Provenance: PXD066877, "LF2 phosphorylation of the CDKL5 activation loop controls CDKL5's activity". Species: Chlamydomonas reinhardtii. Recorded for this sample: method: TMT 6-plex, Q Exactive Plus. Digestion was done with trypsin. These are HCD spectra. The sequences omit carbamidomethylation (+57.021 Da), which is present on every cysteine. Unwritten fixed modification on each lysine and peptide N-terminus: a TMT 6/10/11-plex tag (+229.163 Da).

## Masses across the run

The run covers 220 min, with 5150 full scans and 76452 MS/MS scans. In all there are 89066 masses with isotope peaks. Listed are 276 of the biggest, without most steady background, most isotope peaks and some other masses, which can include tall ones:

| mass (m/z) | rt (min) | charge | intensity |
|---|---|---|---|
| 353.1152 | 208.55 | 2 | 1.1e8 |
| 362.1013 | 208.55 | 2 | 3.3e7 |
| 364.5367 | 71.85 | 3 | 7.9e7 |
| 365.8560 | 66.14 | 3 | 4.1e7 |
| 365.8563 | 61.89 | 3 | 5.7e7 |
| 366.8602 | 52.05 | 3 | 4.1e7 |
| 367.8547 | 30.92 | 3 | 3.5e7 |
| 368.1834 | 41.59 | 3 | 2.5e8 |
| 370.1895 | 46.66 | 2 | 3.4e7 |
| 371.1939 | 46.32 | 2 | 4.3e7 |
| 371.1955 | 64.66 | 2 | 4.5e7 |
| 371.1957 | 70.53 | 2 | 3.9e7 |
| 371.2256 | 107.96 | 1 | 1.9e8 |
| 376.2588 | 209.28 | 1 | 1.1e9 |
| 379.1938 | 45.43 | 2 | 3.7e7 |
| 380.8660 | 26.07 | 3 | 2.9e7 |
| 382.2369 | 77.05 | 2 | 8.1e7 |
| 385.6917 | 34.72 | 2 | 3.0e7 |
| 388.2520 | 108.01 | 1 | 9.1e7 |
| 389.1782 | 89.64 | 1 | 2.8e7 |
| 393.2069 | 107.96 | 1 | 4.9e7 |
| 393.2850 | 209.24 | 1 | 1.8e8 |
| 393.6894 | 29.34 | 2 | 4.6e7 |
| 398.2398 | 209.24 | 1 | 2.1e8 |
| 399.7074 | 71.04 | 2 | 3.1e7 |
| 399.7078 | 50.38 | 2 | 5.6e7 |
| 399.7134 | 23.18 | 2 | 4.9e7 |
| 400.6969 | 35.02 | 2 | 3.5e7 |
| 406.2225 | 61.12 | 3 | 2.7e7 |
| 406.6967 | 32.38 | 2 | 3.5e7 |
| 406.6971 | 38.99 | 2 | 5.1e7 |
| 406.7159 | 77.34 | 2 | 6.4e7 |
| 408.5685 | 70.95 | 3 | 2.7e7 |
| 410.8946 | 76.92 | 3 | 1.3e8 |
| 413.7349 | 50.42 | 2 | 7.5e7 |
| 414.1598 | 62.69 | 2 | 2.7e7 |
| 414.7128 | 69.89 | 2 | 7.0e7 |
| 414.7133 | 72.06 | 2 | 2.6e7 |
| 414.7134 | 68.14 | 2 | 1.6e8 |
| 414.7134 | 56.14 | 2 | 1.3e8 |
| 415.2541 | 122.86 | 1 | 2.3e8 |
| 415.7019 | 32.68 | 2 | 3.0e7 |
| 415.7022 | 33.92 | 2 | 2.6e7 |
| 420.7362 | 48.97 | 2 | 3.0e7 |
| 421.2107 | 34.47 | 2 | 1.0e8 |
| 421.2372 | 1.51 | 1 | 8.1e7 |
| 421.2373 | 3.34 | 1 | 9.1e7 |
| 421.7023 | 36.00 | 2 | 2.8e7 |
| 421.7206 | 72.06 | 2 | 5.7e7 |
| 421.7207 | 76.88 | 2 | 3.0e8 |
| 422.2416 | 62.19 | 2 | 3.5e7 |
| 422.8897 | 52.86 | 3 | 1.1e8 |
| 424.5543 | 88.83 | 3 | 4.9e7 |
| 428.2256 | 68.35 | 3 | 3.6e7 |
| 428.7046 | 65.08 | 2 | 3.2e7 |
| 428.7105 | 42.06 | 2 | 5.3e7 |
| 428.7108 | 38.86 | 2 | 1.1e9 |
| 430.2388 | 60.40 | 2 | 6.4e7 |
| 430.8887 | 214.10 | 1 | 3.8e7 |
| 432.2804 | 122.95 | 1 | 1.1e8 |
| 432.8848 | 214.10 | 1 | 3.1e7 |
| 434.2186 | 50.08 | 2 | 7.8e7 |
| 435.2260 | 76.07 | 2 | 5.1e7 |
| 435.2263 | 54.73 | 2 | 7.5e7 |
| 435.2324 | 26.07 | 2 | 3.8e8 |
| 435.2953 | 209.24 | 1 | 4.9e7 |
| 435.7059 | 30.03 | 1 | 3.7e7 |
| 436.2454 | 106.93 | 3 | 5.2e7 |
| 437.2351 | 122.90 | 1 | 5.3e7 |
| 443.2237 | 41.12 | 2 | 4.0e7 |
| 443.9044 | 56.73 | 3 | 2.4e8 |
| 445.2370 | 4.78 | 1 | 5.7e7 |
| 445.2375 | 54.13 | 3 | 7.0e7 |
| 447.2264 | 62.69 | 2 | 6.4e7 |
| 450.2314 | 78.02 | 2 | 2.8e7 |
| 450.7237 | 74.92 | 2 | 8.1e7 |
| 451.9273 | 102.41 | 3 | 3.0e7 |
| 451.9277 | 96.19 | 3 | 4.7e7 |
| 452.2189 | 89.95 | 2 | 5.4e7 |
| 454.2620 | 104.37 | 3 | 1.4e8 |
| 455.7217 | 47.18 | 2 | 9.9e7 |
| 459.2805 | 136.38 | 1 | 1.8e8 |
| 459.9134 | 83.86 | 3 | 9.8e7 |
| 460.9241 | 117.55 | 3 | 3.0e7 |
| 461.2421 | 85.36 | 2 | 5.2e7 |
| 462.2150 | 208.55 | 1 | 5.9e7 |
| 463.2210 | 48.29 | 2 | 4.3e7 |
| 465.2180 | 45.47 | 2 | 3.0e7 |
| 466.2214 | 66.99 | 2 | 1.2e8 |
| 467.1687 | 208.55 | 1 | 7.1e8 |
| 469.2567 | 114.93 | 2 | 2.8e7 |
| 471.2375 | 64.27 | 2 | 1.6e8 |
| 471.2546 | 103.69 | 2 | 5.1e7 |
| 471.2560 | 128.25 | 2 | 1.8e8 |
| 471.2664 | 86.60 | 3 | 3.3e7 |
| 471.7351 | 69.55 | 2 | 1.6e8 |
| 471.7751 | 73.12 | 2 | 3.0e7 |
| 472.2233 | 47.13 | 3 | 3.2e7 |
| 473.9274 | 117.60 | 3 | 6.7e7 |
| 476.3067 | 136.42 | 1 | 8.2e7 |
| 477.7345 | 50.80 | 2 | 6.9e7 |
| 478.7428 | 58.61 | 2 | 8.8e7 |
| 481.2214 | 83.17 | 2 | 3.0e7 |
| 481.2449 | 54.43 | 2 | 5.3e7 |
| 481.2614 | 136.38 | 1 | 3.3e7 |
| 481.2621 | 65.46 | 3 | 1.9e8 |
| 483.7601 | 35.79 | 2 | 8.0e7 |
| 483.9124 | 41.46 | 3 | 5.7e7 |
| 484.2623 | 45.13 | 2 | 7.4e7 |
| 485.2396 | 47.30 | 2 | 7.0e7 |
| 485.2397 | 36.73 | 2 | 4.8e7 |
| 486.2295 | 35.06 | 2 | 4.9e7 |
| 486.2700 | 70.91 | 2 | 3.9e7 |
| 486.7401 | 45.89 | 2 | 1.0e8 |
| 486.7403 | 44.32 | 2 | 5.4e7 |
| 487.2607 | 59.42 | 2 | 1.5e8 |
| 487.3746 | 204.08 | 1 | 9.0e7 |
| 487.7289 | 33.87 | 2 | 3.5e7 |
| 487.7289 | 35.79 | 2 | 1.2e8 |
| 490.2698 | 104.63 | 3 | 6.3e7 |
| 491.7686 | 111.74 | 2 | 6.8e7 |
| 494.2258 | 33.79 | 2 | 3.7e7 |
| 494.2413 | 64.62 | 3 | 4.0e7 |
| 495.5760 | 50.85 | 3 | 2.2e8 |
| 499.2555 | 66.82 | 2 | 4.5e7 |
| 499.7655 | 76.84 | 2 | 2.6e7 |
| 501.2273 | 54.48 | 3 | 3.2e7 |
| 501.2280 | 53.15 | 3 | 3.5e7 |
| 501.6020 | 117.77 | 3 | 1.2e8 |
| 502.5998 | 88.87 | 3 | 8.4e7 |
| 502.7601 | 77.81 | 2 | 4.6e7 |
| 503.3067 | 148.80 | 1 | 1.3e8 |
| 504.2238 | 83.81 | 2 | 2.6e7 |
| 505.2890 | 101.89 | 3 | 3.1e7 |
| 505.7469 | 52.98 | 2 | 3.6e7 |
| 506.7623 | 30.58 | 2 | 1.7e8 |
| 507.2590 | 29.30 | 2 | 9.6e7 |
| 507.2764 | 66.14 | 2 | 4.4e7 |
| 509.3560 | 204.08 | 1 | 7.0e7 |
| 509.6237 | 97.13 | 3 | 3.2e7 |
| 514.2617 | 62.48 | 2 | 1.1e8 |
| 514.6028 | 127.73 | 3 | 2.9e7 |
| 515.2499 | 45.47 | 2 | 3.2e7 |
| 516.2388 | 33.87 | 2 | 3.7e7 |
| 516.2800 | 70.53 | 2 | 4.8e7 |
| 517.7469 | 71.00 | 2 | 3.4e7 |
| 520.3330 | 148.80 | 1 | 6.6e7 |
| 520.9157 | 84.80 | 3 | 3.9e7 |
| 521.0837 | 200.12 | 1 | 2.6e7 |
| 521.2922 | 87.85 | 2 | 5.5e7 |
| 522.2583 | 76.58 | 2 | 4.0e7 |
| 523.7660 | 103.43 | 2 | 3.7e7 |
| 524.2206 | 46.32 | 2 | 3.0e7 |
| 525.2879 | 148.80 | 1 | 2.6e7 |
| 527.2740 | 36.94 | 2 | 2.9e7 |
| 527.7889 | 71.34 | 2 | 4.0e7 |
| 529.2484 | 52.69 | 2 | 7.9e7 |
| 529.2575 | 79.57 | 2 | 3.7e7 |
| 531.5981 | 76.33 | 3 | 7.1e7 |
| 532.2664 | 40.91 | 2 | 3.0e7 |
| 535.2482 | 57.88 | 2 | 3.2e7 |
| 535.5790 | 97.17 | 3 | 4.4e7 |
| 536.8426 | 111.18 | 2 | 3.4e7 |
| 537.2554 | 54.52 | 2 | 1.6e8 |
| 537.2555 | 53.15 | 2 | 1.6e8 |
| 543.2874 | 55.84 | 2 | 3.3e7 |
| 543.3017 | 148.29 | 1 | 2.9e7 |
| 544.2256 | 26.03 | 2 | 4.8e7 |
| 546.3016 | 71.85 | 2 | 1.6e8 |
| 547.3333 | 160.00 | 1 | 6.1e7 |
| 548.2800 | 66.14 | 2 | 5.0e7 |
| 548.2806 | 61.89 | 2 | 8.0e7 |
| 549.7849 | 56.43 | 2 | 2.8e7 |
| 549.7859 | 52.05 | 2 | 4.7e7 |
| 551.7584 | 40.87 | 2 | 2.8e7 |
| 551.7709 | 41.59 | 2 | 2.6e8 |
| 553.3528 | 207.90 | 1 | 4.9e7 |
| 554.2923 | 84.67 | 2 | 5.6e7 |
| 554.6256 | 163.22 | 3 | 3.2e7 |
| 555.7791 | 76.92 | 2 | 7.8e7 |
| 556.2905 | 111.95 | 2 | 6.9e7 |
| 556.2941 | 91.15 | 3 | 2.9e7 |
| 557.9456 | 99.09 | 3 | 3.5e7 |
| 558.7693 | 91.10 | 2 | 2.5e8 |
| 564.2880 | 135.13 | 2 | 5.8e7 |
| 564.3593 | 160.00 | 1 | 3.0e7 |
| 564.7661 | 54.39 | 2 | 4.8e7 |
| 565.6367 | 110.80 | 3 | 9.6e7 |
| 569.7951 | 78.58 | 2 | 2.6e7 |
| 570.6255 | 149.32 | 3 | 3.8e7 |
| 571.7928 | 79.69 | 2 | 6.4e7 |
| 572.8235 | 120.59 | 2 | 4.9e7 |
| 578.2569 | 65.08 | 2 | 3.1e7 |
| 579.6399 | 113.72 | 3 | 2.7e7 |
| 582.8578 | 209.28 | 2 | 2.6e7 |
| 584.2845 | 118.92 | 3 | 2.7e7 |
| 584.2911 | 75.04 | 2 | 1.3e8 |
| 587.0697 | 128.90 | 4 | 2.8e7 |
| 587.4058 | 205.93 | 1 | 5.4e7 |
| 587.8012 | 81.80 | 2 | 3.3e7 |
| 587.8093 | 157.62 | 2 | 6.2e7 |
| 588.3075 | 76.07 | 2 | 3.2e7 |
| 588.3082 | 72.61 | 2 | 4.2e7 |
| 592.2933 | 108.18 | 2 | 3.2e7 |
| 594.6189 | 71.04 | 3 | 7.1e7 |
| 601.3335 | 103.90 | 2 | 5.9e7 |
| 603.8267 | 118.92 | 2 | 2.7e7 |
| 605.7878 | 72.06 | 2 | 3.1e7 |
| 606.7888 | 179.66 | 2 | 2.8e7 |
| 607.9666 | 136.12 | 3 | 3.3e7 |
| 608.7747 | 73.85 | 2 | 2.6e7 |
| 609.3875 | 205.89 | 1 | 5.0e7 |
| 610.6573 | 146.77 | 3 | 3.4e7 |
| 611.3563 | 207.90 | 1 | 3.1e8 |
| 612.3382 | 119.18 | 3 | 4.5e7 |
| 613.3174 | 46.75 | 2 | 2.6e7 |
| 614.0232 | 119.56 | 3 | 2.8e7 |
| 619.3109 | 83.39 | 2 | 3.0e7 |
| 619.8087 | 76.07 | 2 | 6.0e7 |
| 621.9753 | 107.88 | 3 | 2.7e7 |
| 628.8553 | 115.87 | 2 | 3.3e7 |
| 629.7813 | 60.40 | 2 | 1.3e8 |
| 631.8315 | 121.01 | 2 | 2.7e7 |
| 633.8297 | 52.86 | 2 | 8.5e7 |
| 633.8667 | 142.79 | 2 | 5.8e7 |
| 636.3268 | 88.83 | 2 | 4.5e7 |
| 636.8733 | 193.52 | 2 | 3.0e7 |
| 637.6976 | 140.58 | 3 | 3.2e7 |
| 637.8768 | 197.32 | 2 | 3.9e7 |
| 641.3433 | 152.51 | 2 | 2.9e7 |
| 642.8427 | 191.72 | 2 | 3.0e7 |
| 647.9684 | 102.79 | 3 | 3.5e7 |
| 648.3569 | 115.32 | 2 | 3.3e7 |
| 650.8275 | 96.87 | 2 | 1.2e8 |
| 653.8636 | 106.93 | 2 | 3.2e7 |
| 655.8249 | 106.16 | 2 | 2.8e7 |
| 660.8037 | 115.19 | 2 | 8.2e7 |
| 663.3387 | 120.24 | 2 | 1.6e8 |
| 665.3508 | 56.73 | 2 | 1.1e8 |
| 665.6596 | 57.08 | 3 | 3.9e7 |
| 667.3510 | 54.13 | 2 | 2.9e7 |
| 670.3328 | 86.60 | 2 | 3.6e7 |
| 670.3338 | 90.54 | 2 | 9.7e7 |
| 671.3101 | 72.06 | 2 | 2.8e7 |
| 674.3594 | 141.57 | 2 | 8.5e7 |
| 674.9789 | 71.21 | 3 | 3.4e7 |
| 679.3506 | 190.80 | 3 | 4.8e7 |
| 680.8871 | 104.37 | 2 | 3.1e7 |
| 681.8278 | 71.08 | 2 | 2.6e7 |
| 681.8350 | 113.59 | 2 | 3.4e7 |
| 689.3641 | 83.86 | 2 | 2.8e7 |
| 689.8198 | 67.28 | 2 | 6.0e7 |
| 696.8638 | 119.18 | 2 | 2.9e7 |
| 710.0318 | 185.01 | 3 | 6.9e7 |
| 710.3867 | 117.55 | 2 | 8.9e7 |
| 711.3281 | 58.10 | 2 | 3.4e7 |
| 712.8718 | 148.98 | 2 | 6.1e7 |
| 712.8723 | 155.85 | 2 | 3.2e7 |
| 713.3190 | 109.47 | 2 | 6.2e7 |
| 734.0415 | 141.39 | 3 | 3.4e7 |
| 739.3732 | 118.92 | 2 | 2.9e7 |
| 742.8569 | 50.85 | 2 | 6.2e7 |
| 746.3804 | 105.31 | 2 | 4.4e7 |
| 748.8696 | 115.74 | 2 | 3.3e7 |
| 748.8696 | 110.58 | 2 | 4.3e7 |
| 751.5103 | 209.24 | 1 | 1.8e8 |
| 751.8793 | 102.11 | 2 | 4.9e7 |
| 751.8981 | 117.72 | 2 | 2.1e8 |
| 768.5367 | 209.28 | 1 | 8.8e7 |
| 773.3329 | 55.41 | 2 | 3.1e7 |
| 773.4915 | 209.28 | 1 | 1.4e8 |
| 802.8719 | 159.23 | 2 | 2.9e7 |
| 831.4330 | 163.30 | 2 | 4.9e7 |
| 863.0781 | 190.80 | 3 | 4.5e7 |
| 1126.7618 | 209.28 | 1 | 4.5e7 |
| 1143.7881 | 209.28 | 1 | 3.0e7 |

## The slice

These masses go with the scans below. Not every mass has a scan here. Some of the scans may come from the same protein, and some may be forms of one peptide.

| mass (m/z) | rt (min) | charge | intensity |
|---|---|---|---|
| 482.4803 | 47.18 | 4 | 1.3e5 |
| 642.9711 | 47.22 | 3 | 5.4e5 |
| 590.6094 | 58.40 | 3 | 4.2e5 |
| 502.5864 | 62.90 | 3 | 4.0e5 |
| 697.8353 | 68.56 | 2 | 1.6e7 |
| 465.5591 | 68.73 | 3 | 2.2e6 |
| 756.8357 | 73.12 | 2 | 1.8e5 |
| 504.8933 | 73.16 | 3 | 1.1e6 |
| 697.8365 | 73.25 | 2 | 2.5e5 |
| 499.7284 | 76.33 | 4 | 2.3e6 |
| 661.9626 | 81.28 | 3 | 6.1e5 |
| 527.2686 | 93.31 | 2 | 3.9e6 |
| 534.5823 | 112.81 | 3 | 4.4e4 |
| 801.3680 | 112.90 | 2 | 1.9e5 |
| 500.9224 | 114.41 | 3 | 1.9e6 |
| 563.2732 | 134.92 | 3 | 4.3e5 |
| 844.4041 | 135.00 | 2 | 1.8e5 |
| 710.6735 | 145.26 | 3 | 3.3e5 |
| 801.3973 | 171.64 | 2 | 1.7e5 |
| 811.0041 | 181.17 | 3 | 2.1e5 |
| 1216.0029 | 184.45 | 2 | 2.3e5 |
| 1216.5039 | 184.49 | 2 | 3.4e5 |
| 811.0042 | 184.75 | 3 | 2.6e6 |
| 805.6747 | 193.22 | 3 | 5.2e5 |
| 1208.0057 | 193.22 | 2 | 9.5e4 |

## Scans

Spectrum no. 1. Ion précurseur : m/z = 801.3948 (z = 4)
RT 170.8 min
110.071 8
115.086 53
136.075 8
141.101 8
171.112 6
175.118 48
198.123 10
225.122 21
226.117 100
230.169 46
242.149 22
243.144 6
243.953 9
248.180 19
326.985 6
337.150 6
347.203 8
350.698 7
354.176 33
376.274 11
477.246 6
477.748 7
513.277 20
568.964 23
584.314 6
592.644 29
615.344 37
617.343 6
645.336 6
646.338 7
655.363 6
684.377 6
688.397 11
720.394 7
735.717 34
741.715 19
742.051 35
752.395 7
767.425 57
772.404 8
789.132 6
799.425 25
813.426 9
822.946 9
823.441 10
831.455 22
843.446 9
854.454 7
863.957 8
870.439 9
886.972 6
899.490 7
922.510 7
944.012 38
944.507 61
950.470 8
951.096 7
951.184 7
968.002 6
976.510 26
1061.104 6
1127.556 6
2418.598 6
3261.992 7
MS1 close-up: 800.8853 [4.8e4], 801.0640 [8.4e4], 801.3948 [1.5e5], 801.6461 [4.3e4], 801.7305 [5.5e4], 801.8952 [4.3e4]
Call: unidentified

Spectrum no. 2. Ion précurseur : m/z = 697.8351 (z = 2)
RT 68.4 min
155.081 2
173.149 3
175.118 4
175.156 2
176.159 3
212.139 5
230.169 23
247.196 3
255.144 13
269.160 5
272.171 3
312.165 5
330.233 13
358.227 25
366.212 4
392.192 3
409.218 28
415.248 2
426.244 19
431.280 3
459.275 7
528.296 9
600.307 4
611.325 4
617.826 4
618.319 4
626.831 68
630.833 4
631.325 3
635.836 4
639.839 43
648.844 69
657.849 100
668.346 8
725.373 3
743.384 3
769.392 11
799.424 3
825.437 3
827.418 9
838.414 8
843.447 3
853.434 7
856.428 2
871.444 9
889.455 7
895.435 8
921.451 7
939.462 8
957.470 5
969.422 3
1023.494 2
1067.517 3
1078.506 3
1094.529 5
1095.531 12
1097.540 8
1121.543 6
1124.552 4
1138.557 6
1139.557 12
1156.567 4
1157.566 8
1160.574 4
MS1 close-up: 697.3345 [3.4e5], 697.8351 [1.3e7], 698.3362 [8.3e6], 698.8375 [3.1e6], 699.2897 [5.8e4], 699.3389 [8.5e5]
Call: QTS[+79.9663]TGGQPGPR (95%)
Protein: Dynein axonemal intermediate chain 4 (BOP5, Q5XPS1)
Annotated peaks: 648.844 is precursor-H3PO4++, 409.218 is y4-NH3, 358.227 is b1, 230.169 is cleaved tag, 426.244 is y4, 330.233 is a1, 255.144 is y2-NH3, 769.392 is y8, 528.296 is b3-H3PO4, 871.444 is b7-H3PO4, 939.462 is y10-H3PO4, 668.346 is y7, 838.414 is y9-H3PO4, 459.275 is b2, 312.165 is y3-NH3, 175.118 is y1, 611.325 is y6, 743.384 is b6-H3PO4, 431.280 is a2, 969.422 is b7, 272.171 is y2

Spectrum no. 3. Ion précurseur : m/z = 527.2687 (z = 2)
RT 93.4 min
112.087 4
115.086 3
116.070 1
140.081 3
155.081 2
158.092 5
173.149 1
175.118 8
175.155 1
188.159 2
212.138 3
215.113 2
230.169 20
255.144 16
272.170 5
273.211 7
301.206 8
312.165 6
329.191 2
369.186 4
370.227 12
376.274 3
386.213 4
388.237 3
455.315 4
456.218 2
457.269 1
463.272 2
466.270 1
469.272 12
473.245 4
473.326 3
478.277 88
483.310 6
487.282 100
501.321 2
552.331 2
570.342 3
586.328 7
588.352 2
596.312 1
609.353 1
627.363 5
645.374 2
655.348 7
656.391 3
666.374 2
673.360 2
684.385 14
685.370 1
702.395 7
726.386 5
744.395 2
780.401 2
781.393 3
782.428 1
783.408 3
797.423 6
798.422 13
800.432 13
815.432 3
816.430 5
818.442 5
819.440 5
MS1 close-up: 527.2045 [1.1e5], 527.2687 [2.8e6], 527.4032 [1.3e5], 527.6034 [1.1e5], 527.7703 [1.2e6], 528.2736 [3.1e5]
Call: AS[+79.9663]ISGGPR (98%)
Protein: Dynein axonemal intermediate chain 4 (BOP5, Q5XPS1)
Annotated peaks: 478.277 is precursor-H3PO4++, 230.169 is cleaved tag, 255.144 is y2-NH3, 684.385 is b6-H3PO4, 370.227 is b2-H3PO4, 175.118 is y1, 301.206 is b1, 586.328 is y6, 655.348 is y7-H3PO4, 273.211 is a1, 312.165 is y3-NH3, 483.310 is b3-H3PO4, 627.363 is b5-H3PO4, 158.092 is y1-NH3, 272.170 is y2, 386.213 is y4, 473.245 is y5, 112.087 is imm(R-NH3), 369.186 is y4-NH3, 570.342 is b4-H3PO4, 329.191 is y3, 456.218 is y5-NH3, 155.081 is internal GP

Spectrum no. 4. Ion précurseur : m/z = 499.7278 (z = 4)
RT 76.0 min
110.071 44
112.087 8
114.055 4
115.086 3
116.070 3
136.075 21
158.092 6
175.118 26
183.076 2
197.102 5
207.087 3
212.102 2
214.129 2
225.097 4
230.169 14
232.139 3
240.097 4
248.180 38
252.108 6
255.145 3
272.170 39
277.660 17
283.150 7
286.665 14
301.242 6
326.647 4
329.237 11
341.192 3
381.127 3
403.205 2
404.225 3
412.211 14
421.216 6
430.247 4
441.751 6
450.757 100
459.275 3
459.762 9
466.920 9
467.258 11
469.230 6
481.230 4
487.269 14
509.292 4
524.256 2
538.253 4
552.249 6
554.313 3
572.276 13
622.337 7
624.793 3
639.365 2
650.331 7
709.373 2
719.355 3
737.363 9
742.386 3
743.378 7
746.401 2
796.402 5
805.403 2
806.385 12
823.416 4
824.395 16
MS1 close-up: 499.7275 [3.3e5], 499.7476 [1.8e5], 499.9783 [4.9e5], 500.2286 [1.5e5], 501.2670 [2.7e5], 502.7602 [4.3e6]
Call: not identified

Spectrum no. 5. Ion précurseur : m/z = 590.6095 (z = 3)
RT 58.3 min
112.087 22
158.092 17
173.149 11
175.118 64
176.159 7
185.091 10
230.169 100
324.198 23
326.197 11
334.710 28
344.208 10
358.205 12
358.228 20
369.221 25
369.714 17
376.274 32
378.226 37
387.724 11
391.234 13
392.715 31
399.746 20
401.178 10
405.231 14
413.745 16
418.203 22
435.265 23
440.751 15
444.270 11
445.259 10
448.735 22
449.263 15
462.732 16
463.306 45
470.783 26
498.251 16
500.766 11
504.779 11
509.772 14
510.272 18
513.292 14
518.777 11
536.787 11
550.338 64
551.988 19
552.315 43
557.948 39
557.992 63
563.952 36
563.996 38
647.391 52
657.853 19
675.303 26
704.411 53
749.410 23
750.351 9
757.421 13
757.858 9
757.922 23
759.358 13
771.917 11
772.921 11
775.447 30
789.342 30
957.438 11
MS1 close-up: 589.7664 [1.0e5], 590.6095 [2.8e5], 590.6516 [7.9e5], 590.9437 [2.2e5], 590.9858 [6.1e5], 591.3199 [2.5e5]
Call: QSNRS[+79.9663]VNGAENER (99%)
Protein: Dynein axonemal intermediate chain 4 (BOP5, Q5XPS1)
Annotated peaks: 230.169 is cleaved tag, 175.118 is y1, 557.948 is precursor-H3PO4+++, 392.715 is b5-H3PO4++, 789.342 is y7, 675.303 is y6, 418.203 is y3, 112.087 is imm(R-NH3), 358.228 is b1, 158.092 is y1-NH3, 358.205 is b4++, 957.438 is y9-H3PO4, 445.259 is b2, 401.178 is y3-NH3

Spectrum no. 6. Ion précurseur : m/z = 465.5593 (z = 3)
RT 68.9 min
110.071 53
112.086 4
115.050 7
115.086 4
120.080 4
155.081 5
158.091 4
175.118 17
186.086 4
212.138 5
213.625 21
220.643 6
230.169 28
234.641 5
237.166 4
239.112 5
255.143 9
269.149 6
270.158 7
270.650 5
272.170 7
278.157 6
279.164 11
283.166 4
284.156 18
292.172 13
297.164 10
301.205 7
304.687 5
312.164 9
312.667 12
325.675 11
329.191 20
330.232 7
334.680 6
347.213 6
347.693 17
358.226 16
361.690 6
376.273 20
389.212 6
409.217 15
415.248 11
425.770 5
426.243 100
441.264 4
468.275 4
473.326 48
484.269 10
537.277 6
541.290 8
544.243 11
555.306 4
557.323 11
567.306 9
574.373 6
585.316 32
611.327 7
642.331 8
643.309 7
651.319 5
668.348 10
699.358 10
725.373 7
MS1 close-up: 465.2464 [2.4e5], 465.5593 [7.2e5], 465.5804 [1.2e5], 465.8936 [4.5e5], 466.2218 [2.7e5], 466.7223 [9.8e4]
The same neutral mass as scan 2, in a different charge state. A modification may sit on another residue here, which would move the fragments between the two sites. Recurring here: that scan's b1, y1, y2, y4, y6 and y7.
Call: QT[+79.9663]STGGQPGPR (50%); else QTS[+79.9663]TGGQPGPR (30%); else QTST[+79.9663]GGQPGPR (15%)
Same sequence; the site is what is uncertain.
Protein: Dynein axonemal intermediate chain 4 (BOP5, Q5XPS1)
Annotated peaks under the best match: 426.243 is y4, 230.169 is cleaved tag, 213.625 is y4++, 329.191 is y3, 175.118 is y1, 358.226 is b1, 409.217 is y4-NH3, 668.348 is y7, 312.164 is y3-NH3, 255.143 is y2-NH3, 272.170 is y2, 611.327 is y6, 330.232 is a1, 537.277 is y5-NH3, 651.319 is y7-NH3, 112.086 is imm(R-NH3), 441.264 is b2-H3PO4, 158.091 is y1-NH3

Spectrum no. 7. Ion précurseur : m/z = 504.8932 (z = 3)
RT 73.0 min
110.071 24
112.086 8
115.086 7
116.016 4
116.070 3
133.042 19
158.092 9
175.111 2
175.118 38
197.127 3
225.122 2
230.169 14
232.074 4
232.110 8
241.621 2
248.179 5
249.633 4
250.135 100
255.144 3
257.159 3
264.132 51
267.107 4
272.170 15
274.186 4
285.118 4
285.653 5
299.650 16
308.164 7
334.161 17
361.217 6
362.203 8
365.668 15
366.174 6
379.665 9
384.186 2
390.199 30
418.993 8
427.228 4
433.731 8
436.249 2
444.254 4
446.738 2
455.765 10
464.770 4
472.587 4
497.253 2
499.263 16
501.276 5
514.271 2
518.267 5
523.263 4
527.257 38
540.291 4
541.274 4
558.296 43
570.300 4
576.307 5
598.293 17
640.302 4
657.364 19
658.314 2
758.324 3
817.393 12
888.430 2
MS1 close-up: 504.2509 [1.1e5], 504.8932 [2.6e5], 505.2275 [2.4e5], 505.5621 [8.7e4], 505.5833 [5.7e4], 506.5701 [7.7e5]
Call: CHACVGGT[+79.9663]SVR (95%)
Protein: RNA helicase (CHLRE_06g298650v5, A0A2K3DQS2)
Annotated peaks: 264.132 is b2++, 558.296 is y6-H3PO4, 175.118 is y1, 527.257 is b2, 390.199 is b1, 110.071 is imm(H), 657.364 is y7-H3PO4, 133.042 is imm(C(cam)), 598.293 is b3, 299.650 is b3++, 499.263 is a2, 230.169 is cleaved tag, 817.393 is y8-H3PO4, 379.665 is b4++, 158.092 is y1-NH3, 112.086 is imm(R-NH3), 362.203 is a1, 361.217 is y3, 501.276 is y5-H3PO4, 570.300 is a3, 274.186 is y2, 232.074 is internal AC, 444.254 is y4-H3PO4, 257.159 is y2-NH3, 758.324 is b4, 888.430 is y9-H3PO4

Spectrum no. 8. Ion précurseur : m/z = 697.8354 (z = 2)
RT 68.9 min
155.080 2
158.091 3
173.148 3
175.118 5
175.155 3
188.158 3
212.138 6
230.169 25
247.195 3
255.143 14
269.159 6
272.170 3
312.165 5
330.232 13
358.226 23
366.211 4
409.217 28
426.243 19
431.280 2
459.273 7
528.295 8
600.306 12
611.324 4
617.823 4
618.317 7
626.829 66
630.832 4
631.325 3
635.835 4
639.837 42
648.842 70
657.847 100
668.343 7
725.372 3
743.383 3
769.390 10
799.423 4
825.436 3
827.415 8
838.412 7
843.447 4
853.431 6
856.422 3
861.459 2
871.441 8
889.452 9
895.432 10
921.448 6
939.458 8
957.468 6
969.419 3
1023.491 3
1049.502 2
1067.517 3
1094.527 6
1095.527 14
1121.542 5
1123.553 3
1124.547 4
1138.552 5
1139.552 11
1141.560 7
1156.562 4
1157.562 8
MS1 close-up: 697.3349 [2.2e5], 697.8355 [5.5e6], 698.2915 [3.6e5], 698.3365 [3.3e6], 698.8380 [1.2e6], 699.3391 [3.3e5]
Same precursor as scan 2. Shared peaks include that scan's b2, b7, y1, y2, y4, y6, y7 and y8.
Call: QTS[+79.9663]TGGQPGPR (90%); else QT[+79.9663]STGGQPGPR (5%)
Same sequence; the site is what is uncertain.
Protein: Dynein axonemal intermediate chain 4 (BOP5, Q5XPS1)
Annotated peaks under the best match: 648.842 is precursor-H3PO4++, 409.217 is y4-NH3, 230.169 is cleaved tag, 358.226 is b1, 426.243 is y4, 255.143 is y2-NH3, 330.232 is a1, 769.390 is y8, 528.295 is b3-H3PO4, 939.458 is y10-H3PO4, 871.441 is b7-H3PO4, 838.412 is y9-H3PO4, 668.343 is y7, 459.273 is b2, 312.165 is y3-NH3, 175.118 is y1, 611.324 is y6, 272.170 is y2, 969.419 is b7, 158.091 is y1-NH3, 743.383 is b6-H3PO4, 431.280 is a2

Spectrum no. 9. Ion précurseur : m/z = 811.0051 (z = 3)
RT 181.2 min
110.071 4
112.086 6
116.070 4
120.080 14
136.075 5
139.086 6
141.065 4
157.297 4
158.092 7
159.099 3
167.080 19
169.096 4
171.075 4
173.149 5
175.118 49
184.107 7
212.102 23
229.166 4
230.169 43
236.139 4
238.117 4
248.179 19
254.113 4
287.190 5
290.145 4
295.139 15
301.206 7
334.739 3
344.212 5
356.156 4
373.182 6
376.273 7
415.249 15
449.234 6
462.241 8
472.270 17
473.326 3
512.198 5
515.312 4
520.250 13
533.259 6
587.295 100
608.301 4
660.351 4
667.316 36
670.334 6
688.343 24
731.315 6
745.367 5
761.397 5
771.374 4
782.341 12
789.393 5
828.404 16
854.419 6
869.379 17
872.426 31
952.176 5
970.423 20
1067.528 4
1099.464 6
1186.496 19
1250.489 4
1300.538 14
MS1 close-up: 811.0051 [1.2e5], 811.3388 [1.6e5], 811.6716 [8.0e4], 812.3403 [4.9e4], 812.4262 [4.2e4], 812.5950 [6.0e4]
Call: GGAGDTTT[+79.9663]PNSETSDFFM[+15.9949]DR (85%); else GGAGDTTTPNSETS[+79.9663]DFFM[+15.9949]DR (5%)
Same sequence; the site is what is uncertain.
Protein: Dynein axonemal intermediate chain 4 (BOP5, Q5XPS1)
Annotated peaks under the best match: 587.295 is b5, 175.118 is y1, 230.169 is cleaved tag, 667.316 is y5-CH4SO, 872.426 is b8-H3PO4, 688.343 is b6, 212.102 is internal PN, 970.423 is y8-CH4SO, 1186.496 is y10-CH4SO, 472.270 is b4, 869.379 is y7-CH4SO, 415.249 is b3, 120.080 is imm(F), 1300.538 is y11-CH4SO, 520.250 is y4-CH4SO, 782.341 is y6-CH4SO, 158.092 is y1-NH3, 184.107 is internal PN-CO, 373.182 is y3-CH4SO, 112.086 is imm(R-NH3), 670.334 is b6-H2O, 731.315 is y5, 1099.464 is y9-CH4SO, 344.212 is b2, 761.397 is a7, 789.393 is b7, 287.190 is b1, 290.145 is y2, 771.374 is b7-H2O, 1250.489 is y10, 660.351 is a6

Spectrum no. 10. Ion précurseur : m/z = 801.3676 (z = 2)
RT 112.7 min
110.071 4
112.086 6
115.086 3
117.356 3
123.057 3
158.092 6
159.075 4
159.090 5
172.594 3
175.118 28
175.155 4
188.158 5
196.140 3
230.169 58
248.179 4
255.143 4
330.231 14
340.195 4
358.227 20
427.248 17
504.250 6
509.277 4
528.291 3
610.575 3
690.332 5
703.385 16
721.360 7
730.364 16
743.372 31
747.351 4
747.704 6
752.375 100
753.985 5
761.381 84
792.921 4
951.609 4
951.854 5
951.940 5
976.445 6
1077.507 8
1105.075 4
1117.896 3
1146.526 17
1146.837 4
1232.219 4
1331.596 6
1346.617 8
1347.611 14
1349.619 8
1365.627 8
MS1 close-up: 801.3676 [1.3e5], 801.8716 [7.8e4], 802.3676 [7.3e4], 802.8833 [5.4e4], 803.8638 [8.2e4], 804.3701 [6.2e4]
Call: QS[+79.9663]TTQGWGGGGTR (98%)
Protein: Dynein axonemal intermediate chain 4 (BOP5, Q5XPS1)
Annotated peaks: 752.375 is precursor-H3PO4++, 230.169 is cleaved tag, 175.118 is y1, 358.227 is b1, 427.248 is b2-H3PO4, 1146.526 is y12-H3PO4, 330.231 is a1, 1077.507 is y11, 976.445 is y10, 504.250 is y6, 112.086 is imm(R-NH3), 158.092 is y1-NH3, 690.332 is y7, 159.090 is imm(W), 747.351 is y8, 159.075 is internal GT, 528.291 is b3-H3PO4

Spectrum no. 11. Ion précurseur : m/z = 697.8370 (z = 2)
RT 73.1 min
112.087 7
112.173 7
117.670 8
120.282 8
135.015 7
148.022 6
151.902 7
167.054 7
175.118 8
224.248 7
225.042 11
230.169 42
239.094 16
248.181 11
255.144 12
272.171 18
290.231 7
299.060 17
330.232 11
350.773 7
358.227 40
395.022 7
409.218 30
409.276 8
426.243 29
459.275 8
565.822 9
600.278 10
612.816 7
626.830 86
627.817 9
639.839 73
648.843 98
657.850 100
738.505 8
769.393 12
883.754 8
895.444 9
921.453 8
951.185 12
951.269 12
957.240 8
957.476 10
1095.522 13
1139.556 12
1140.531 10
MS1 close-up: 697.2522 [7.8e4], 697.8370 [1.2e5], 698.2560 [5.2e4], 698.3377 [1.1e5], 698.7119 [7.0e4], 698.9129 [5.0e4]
The same precursor as scan 8, but 4 min later. The peaks in common include that scan's b1, b2, y1, y2, y4 and y8.
Call: QTS[+79.9663]TGGQPGPR (98%)
Protein: Dynein axonemal intermediate chain 4 (BOP5, Q5XPS1)
Annotated peaks: 648.843 is precursor-H3PO4++, 230.169 is cleaved tag, 358.227 is b1, 409.218 is y4-NH3, 426.243 is y4, 272.171 is y2, 769.393 is y8, 255.144 is y2-NH3, 330.232 is a1, 459.275 is b2, 175.118 is y1, 112.087 is imm(R-NH3)

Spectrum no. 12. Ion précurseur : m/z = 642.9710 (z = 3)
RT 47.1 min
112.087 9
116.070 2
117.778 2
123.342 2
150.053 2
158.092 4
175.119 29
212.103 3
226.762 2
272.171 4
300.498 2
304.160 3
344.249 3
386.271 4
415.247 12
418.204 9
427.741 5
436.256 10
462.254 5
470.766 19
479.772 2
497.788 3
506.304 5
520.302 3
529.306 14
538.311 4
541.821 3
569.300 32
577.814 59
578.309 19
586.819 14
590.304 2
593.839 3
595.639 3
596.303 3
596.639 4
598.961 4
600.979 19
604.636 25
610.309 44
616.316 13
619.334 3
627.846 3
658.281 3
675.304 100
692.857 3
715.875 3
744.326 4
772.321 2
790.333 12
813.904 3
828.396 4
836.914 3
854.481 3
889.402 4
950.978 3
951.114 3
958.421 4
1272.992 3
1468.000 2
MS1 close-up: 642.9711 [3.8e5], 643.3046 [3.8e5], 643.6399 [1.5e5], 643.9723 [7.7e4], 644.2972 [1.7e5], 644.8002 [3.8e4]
Against scan 5, this peptide measures about 157.08 Da heavier. Shared peaks include that scan's y1, y3 and y6.
Call: RQSNRS[+79.9663]VN[+0.9840]GAENER (90%)
Protein: Dynein axonemal intermediate chain 4 (BOP5, Q5XPS1)
Annotated peaks: 675.304 is y6, 577.814 is b8-H3PO4++, 610.309 is precursor-H3PO4+++, 175.119 is y1, 470.766 is b6-H3PO4++, 790.333 is y7, 436.256 is b5++, 418.204 is y3, 112.087 is imm(R-NH3), 427.741 is b5-NH3++, 889.402 is y8, 958.421 is y9-H3PO4, 158.092 is y1-NH3, 386.271 is b1, 658.281 is y6-NH3, 520.302 is b7-H3PO4++, 304.160 is y2, 854.481 is b5-NH3, 772.321 is y7-H2O

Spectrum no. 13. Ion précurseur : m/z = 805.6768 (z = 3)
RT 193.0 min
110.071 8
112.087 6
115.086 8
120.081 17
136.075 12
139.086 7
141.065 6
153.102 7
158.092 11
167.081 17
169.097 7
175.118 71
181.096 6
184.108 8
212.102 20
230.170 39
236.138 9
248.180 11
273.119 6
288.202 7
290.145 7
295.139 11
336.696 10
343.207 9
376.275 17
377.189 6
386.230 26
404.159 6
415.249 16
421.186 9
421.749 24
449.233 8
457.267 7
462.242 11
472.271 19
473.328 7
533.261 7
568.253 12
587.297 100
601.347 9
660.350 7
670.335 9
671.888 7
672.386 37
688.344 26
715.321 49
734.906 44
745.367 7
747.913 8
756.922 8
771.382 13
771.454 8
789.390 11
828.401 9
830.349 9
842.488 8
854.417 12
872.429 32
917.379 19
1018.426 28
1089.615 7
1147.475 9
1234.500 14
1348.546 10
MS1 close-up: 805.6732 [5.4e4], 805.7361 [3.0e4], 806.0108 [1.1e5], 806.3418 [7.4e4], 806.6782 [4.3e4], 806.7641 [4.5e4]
Relative to scan 9, this peptide measures about 15.98 Da lighter. Recurring here: that scan's b3, b4, b5, b6, b7, y1 and y2. Shifted by that mass: scan 9's y5 to 715.321, y10 to 1234.500.
Call: GGAGDTTT[+79.9663]PNSETSDFFMDR (85%)
Protein: Dynein axonemal intermediate chain 4 (BOP5, Q5XPS1)
Annotated peaks: 587.297 is b5, 175.118 is y1, 715.321 is y5, 230.170 is cleaved tag, 872.429 is b8-H3PO4, 1018.426 is y8, 688.344 is b6, 212.102 is internal PN, 917.379 is y7, 472.271 is b4, 120.081 is imm(F), 415.249 is b3, 1234.500 is y10, 771.382 is b7-H2O, 568.253 is y4, 789.390 is b7, 158.092 is y1-NH3, 1348.546 is y11, 421.186 is y3, 830.349 is y6, 670.335 is b6-H2O, 1147.475 is y9, 184.108 is internal PN-CO, 660.350 is a6, 290.145 is y2, 273.119 is y2-NH3, 404.159 is y3-NH3, 112.087 is imm(R-NH3)

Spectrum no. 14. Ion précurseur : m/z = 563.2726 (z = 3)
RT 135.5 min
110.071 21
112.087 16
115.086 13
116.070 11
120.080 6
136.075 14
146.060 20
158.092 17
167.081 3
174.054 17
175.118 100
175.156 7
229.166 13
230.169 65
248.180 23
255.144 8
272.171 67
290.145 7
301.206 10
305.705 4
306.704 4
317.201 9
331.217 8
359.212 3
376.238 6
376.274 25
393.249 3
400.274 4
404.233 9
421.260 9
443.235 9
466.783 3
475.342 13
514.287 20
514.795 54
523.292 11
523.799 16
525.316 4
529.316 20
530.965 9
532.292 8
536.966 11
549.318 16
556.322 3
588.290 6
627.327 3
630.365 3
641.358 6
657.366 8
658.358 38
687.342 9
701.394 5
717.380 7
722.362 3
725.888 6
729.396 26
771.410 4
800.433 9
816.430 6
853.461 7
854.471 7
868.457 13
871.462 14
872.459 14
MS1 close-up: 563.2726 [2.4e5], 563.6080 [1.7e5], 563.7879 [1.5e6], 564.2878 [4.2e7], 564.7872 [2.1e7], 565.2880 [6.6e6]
Call: ALDEAAADAEDDPR (99%)
Protein: Dynein axonemal intermediate chain 4 (BOP5, Q5XPS1)
Annotated peaks: 175.118 is y1, 272.171 is y2, 230.169 is cleaved tag, 658.358 is b4, 729.396 is b5, 529.316 is b3, 158.092 is y1-NH3, 112.087 is imm(R-NH3), 872.459 is b7 isotope, 871.462 is b7, 301.206 is b1, 800.433 is b6, 255.144 is y2-NH3, 854.471 is b7-H2O isotope, 853.461 is b7-H2O, 630.365 is a4

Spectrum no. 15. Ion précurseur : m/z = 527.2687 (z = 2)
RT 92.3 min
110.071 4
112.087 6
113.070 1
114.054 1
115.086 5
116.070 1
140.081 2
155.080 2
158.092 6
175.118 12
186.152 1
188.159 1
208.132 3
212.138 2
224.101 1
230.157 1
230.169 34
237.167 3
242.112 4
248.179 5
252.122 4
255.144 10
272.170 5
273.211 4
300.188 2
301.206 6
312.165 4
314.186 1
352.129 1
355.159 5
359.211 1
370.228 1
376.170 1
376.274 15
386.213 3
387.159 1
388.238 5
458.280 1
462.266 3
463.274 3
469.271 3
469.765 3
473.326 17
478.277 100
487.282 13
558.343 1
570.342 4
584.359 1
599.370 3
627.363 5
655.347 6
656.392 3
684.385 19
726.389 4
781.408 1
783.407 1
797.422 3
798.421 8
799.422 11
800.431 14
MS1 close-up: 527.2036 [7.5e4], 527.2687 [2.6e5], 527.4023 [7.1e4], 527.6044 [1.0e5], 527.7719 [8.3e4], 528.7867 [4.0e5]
Same precursor as scan 3. A modification may sit on another residue here, which would move the fragments between the two sites. Shared peaks include scan 3's b1, y1, y2 and y4.
Call: ASIS[+79.9663]GGPR (95%)
Protein: Dynein axonemal intermediate chain 4 (BOP5, Q5XPS1)
Annotated peaks: 478.277 is precursor-H3PO4++, 230.169 is cleaved tag, 684.385 is b6-H3PO4, 473.326 is a3, 175.118 is y1, 255.144 is y2-NH3, 112.087 is imm(R-NH3), 158.092 is y1-NH3, 655.347 is y7-H3PO4, 301.206 is b1, 272.170 is y2, 627.363 is b5-H3PO4, 388.238 is b2, 570.342 is b4-H3PO4, 273.211 is a1, 312.165 is y3-NH3, 386.213 is y4, 155.080 is internal GP, 370.228 is b2-H2O

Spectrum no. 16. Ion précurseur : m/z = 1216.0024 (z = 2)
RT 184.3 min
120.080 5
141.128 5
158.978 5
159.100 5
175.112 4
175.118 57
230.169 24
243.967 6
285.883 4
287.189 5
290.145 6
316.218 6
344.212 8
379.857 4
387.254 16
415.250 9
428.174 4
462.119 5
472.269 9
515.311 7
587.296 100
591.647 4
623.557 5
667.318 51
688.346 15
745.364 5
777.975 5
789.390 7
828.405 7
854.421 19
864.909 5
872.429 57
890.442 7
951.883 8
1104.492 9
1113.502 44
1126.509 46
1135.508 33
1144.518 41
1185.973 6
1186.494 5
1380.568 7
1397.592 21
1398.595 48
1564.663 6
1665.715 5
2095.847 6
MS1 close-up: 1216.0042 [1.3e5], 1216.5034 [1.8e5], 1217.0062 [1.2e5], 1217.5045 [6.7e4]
Call: GGAGDTTTPNS[+79.9663]ETSDFFM[+15.9949]DR (35%); else GGAGDTTTPNSETS[+79.9663]DFFM[+15.9949]DR (35%); else GGAGDTTTPNSET[+79.9663]SDFFM[+15.9949]DR (20%); else GGAGDTTT[+79.9663]PNSETSDFFM[+15.9949]DR (10%)
Same sequence; the site is what is uncertain.
Protein: Dynein axonemal intermediate chain 4 (BOP5, Q5XPS1)
Annotated peaks under the best match: 587.296 is b5, 175.118 is y1, 872.429 is b8-H2O, 667.318 is y5-CH4SO, 230.169 is cleaved tag, 387.254 is a3, 688.346 is b6, 415.250 is b3, 472.269 is b4, 344.212 is b2, 890.442 is b8, 789.390 is b7, 316.218 is a2, 290.145 is y2, 120.080 is imm(F), 287.189 is b1

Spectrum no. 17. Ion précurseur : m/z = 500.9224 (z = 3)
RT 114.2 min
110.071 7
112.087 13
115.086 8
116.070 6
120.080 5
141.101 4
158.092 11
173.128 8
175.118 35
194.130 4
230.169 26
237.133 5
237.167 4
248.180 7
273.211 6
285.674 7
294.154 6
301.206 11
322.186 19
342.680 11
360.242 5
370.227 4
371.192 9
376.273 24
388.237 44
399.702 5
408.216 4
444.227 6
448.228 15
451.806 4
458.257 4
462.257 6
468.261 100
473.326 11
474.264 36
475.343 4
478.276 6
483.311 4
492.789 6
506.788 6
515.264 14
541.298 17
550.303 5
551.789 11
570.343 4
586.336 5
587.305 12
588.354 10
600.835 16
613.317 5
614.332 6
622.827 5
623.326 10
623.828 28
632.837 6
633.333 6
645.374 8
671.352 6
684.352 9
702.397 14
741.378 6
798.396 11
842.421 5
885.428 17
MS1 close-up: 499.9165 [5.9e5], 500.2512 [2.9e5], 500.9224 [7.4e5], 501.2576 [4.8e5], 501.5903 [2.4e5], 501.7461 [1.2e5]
Relative to scan 15, the neutral mass is about 447.22 Da heavier. Shared peaks include that scan's b1, b2 and y1.
Call: ASISGGPRGS[+79.9663]FR (99%)
Protein: Dynein axonemal intermediate chain 4 (BOP5, Q5XPS1)
Annotated peaks: 468.261 is precursor-H3PO4+++, 388.237 is b2, 175.118 is y1, 230.169 is cleaved tag, 322.186 is y2, 541.298 is b10-H3PO4++, 448.228 is y4-H3PO4, 702.397 is b6, 112.087 is imm(R-NH3), 551.789 is y11-H3PO4++, 301.206 is b1, 473.326 is a3, 158.092 is y1-NH3, 588.354 is b4, 645.374 is b5, 478.276 is b8++, 273.211 is a1, 506.788 is b9++, 360.242 is a2, 120.080 is imm(F), 570.343 is b4-H2O, 483.311 is b3-H2O, 370.227 is b2-H2O, 408.216 is y8-H3PO4++

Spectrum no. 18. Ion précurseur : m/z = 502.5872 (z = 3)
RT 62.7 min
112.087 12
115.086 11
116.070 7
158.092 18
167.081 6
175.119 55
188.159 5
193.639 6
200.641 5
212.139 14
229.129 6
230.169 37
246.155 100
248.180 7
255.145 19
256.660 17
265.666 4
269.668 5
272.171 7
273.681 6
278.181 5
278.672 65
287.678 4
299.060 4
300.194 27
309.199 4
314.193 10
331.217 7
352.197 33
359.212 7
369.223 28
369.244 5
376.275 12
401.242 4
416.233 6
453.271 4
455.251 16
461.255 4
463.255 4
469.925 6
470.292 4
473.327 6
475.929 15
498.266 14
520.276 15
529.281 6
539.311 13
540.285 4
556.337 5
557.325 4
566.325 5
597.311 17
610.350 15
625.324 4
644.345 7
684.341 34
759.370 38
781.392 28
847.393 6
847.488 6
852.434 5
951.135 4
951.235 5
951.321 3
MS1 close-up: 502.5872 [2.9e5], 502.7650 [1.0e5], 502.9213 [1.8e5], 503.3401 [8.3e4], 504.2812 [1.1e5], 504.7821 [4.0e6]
Call: RTS[+79.9663]APSGGNPPR (95%); else RT[+79.9663]SAPSGGNPPR (5%)
Same sequence; the site is what is uncertain.
Protein: Uncharacterized protein (CHLRE_08g372050v5, A0A2K3DHC3)
Annotated peaks under the best match: 278.672 is b3-H3PO4++, 175.119 is y1, 230.169 is cleaved tag, 684.341 is y7, 352.197 is y3-NH3, 369.223 is y3, 781.392 is y8, 255.145 is y2-NH3, 158.092 is y1-NH3, 597.311 is y6, 520.276 is b9-H3PO4++, 112.087 is imm(R-NH3), 314.193 is b4-H3PO4++, 272.171 is y2, 193.639 is b1++, 469.925 is precursor-H3PO4+++, 556.337 is b3-H3PO4, 852.434 is y9, 463.255 is b8-H3PO4++, 470.292 is b2-NH3, 540.285 is y5

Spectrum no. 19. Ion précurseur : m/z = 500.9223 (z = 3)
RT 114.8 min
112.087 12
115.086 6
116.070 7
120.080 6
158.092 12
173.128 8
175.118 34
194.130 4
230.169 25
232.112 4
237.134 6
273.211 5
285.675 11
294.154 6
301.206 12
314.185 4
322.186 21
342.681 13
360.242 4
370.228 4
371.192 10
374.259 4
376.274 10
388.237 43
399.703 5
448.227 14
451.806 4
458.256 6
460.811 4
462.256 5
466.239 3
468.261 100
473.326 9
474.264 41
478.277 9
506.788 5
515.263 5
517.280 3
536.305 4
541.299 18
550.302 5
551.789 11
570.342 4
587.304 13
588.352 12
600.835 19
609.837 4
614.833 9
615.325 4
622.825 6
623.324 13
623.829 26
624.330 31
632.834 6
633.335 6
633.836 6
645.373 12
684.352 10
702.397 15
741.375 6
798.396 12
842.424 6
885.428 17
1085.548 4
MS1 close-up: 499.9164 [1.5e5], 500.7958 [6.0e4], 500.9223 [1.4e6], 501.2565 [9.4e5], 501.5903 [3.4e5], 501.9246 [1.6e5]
Same precursor as scan 17. Shared peaks include that scan's b2, b4, b5, b6, b8++, b9++, y1 and y2.
Call: ASISGGPRGS[+79.9663]FR (99%)
Protein: Dynein axonemal intermediate chain 4 (BOP5, Q5XPS1)
Annotated peaks: 468.261 is precursor-H3PO4+++, 388.237 is b2, 175.118 is y1, 230.169 is cleaved tag, 322.186 is y2, 541.299 is b10-H3PO4++, 702.397 is b6, 448.227 is y4-H3PO4, 301.206 is b1, 588.352 is b4, 112.087 is imm(R-NH3), 158.092 is y1-NH3, 645.373 is b5, 551.789 is y11-H3PO4++, 473.326 is a3, 614.833 is b11-H3PO4++, 478.277 is b8++, 120.080 is imm(F), 273.211 is a1, 506.788 is b9++, 570.342 is b4-H2O, 360.242 is a2, 370.228 is b2-H2O

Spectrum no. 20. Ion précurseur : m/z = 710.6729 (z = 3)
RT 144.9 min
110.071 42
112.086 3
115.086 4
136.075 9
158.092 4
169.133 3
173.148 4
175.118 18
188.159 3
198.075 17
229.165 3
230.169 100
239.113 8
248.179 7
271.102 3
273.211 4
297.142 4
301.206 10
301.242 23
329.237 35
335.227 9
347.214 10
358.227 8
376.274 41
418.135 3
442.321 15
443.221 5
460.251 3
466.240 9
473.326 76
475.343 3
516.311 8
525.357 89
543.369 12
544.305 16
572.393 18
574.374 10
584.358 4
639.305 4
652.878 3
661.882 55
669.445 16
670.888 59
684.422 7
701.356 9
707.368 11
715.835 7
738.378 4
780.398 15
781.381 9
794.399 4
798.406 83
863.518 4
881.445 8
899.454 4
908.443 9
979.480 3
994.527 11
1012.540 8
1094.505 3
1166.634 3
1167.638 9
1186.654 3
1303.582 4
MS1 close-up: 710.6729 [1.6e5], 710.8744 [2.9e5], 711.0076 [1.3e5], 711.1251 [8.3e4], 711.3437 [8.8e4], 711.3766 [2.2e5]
Call: AGWYSNADSGT[+79.9663]HTPK (40%); else AGWYSNADSGTHT[+79.9663]PK (35%); else AGWYSNADS[+79.9663]GTHTPK (20%)
Same sequence; the site is what is uncertain.
Protein: Dynein axonemal intermediate chain 4 (BOP5, Q5XPS1)
Annotated peaks under the best match: 230.169 is cleaved tag, 473.326 is y2, 110.071 is imm(H), 376.274 is y1, 544.305 is b3, 707.368 is b4, 574.374 is y3, 347.214 is y4-H2O++, 301.206 is b1, 908.443 is b6, 136.075 is imm(Y), 358.227 is b2, 516.311 is a3, 273.211 is a1, 794.399 is b5, 1094.505 is b8, 979.480 is b7

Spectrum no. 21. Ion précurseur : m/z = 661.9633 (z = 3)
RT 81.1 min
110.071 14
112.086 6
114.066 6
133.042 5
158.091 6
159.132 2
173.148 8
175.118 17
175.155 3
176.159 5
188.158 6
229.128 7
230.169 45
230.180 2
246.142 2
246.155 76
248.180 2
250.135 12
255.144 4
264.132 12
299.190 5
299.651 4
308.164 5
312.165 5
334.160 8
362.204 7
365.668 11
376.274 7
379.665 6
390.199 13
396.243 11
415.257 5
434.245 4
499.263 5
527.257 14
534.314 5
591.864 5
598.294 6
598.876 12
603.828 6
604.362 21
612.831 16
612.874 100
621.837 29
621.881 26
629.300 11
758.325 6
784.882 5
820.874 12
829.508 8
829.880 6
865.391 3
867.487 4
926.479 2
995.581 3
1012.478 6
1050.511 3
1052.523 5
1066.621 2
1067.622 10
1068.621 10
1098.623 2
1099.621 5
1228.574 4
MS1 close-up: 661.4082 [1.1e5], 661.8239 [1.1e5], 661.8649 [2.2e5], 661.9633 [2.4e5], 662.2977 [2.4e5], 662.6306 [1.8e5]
Relative to scan 7, the neutral mass is about 471.21 Da heavier. Recurring here: scan 7's b1, b2, b2++, b3, b3++, b4, b4++ and y1.
Call: CHACVGGTS[+79.9663]VREDAR (50%); else CHACVGGT[+79.9663]SVREDAR (40%)
Same sequence; the site is what is uncertain.
Protein: RNA helicase (CHLRE_06g298650v5, A0A2K3DQS2)
Annotated peaks under the best match: 246.155 is y2, 230.169 is cleaved tag, 175.118 is y1, 110.071 is imm(H), 527.257 is b2, 390.199 is b1, 820.874 is b13-H3PO4++, 264.132 is b2++, 629.300 is precursor-H3PO4+++, 362.204 is a1, 229.128 is y2-NH3, 379.665 is b4++, 758.325 is b4, 598.294 is b3, 112.086 is imm(R-NH3), 158.091 is y1-NH3, 499.263 is a2, 133.042 is imm(C(cam)), 299.651 is b3++

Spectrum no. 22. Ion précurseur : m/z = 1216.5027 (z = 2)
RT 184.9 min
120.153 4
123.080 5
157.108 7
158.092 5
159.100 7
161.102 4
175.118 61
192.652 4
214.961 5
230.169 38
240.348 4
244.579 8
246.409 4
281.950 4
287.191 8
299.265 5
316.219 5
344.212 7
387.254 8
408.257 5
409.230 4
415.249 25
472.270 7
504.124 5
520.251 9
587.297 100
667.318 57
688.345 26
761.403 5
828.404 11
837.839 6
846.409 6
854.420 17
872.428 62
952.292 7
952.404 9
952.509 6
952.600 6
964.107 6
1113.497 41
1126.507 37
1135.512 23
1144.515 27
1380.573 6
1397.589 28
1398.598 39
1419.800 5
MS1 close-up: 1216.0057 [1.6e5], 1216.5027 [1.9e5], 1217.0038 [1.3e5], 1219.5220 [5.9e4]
Call: GGAGDTTT[+79.9663]PNSETSDFFM[+15.9949]DR at M+1 (40%); else GGAGDTT[+79.9663]TPNSETSDFFM[+15.9949]DR at M+1 (30%); else GGAGDTTTPNS[+79.9663]ETSDFFM[+15.9949]DR at M+1 (5%); else GGAGDTTTPNSETS[+79.9663]DFFM[+15.9949]DR at M+1 (5%)
Same sequence; the site is what is uncertain.
Protein: Dynein axonemal intermediate chain 4 (BOP5, Q5XPS1)
Annotated peaks under the best match: 587.297 is b5, 872.428 is b8-H3PO4, 175.118 is y1, 667.318 is y5-CH4SO, 1398.598 is y12-CH4SO isotope, 230.169 is cleaved tag, 1397.589 is y12-CH4SO, 688.345 is b6, 415.249 is b3, 520.251 is y4-CH4SO, 387.254 is a3, 287.191 is b1, 472.270 is b4, 344.212 is b2, 157.108 is y1-H2O, 158.092 is y1-NH3, 316.219 is a2

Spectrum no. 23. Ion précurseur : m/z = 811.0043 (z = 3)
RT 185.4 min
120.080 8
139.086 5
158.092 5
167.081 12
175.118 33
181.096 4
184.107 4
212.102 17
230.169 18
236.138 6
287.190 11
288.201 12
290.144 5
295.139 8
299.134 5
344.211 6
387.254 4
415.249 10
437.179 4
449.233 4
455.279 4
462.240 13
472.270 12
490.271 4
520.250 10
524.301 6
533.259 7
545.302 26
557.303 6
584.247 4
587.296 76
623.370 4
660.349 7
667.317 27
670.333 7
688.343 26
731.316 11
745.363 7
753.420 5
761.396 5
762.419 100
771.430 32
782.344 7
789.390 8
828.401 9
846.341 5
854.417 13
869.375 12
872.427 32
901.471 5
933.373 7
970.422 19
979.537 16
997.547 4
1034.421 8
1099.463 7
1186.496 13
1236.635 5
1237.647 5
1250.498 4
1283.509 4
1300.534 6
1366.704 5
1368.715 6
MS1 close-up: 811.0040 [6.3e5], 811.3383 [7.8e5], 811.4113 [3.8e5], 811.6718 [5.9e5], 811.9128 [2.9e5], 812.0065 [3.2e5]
Same precursor as scan 9, but 4 min later. Shared peaks include scan 9's b4, b5, b6, b7, y1, y2, y5 and y10.
Call: GGAGDTTT[+79.9663]PNSETSDFFM[+15.9949]DR (95%)
Protein: Dynein axonemal intermediate chain 4 (BOP5, Q5XPS1)
Annotated peaks: 587.296 is b5, 175.118 is y1, 872.427 is b8-H3PO4, 667.317 is y5-CH4SO, 688.343 is b6, 970.422 is y8-CH4SO, 230.169 is cleaved tag, 1186.496 is y10-CH4SO, 869.375 is y7-CH4SO, 472.270 is b4, 731.316 is y5, 287.190 is b1, 415.249 is b3, 520.250 is y4-CH4SO, 1034.421 is y8, 789.390 is b7, 120.080 is imm(F), 1099.463 is y9-CH4SO, 933.373 is y7, 670.333 is b6-H2O, 660.349 is a6, 782.344 is y6-CH4SO, 1300.534 is y11-CH4SO, 344.211 is b2, 158.092 is y1-NH3, 299.134 is internal PNS, 290.144 is y2, 846.341 is y6, 761.396 is a7, 584.247 is y4, 437.179 is y3, 387.254 is a3, 1250.498 is y10

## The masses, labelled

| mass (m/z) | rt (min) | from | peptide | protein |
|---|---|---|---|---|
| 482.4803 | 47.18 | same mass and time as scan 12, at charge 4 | RQSNRS[+79.9663]VN[+0.9840]GAENER | BOP5 |
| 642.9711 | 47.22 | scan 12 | RQSNRS[+79.9663]VN[+0.9840]GAENER | BOP5 |
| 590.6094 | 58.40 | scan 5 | QSNRS[+79.9663]VNGAENER | BOP5 |
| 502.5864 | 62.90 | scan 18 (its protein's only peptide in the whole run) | RTS[+79.9663]APSGGNPPR (site uncertain) | Uncharacterized protein (A0A2K3DHC3) (rests on one peptide) |
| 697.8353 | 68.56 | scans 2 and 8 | QTS[+79.9663]TGGQPGPR | BOP5 |
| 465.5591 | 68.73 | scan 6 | QT[+79.9663]STGGQPGPR (site uncertain) | BOP5 |
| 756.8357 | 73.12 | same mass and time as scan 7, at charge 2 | CHACVGGT[+79.9663]SVR | RNA helicase (A0A2K3DQS2) |
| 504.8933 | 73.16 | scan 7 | CHACVGGT[+79.9663]SVR | RNA helicase (A0A2K3DQS2) |
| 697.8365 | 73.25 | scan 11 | QTS[+79.9663]TGGQPGPR | BOP5 |
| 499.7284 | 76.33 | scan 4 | no label | - |
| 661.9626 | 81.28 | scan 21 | CHACVGGTS[+79.9663]VREDAR (site uncertain) | RNA helicase (A0A2K3DQS2) |
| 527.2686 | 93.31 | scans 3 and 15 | AS[+79.9663]ISGGPR | BOP5 |
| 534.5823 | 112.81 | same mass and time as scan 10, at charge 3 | QS[+79.9663]TTQGWGGGGTR | BOP5 |
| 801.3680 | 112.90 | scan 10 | QS[+79.9663]TTQGWGGGGTR | BOP5 |
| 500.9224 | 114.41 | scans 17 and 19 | ASISGGPRGS[+79.9663]FR | BOP5 |
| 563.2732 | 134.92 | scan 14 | ALDEAAADAEDDPR | BOP5 |
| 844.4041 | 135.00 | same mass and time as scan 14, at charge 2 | ALDEAAADAEDDPR | BOP5 |
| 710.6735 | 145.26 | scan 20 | AGWYSNADSGT[+79.9663]HTPK (site uncertain) | BOP5 |
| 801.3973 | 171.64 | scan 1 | no label | - |
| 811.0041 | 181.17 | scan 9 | GGAGDTTT[+79.9663]PNSETSDFFM[+15.9949]DR (site uncertain) | BOP5 |
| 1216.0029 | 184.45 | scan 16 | GGAGDTTTPNS[+79.9663]ETSDFFM[+15.9949]DR (site uncertain) | BOP5 |
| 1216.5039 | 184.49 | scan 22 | GGAGDTTT[+79.9663]PNSETSDFFM[+15.9949]DR at M+1 (site uncertain) | BOP5 |
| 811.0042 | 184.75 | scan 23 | GGAGDTTT[+79.9663]PNSETSDFFM[+15.9949]DR | BOP5 |
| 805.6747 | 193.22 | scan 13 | GGAGDTTT[+79.9663]PNSETSDFFMDR | BOP5 |
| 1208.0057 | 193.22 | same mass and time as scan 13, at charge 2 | GGAGDTTT[+79.9663]PNSETSDFFMDR | BOP5 |

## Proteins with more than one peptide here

- Scans 2, 3, 5, 6, 8, 9, 10, 11, 12, 13, 14, 15, 16, 17, 19, 20, 22 and 23: 9 peptides of Dynein axonemal intermediate chain 4 (BOP5, Q5XPS1). These scans cover residues 24-59, 63-76, 101-120, 129-143 and 298-311 of its 1057 residues.
- Scans 7 and 21: 2 peptides of RNA helicase (CHLRE_06g298650v5, A0A2K3DQS2). These scans cover residues 190-204 of its 464 residues.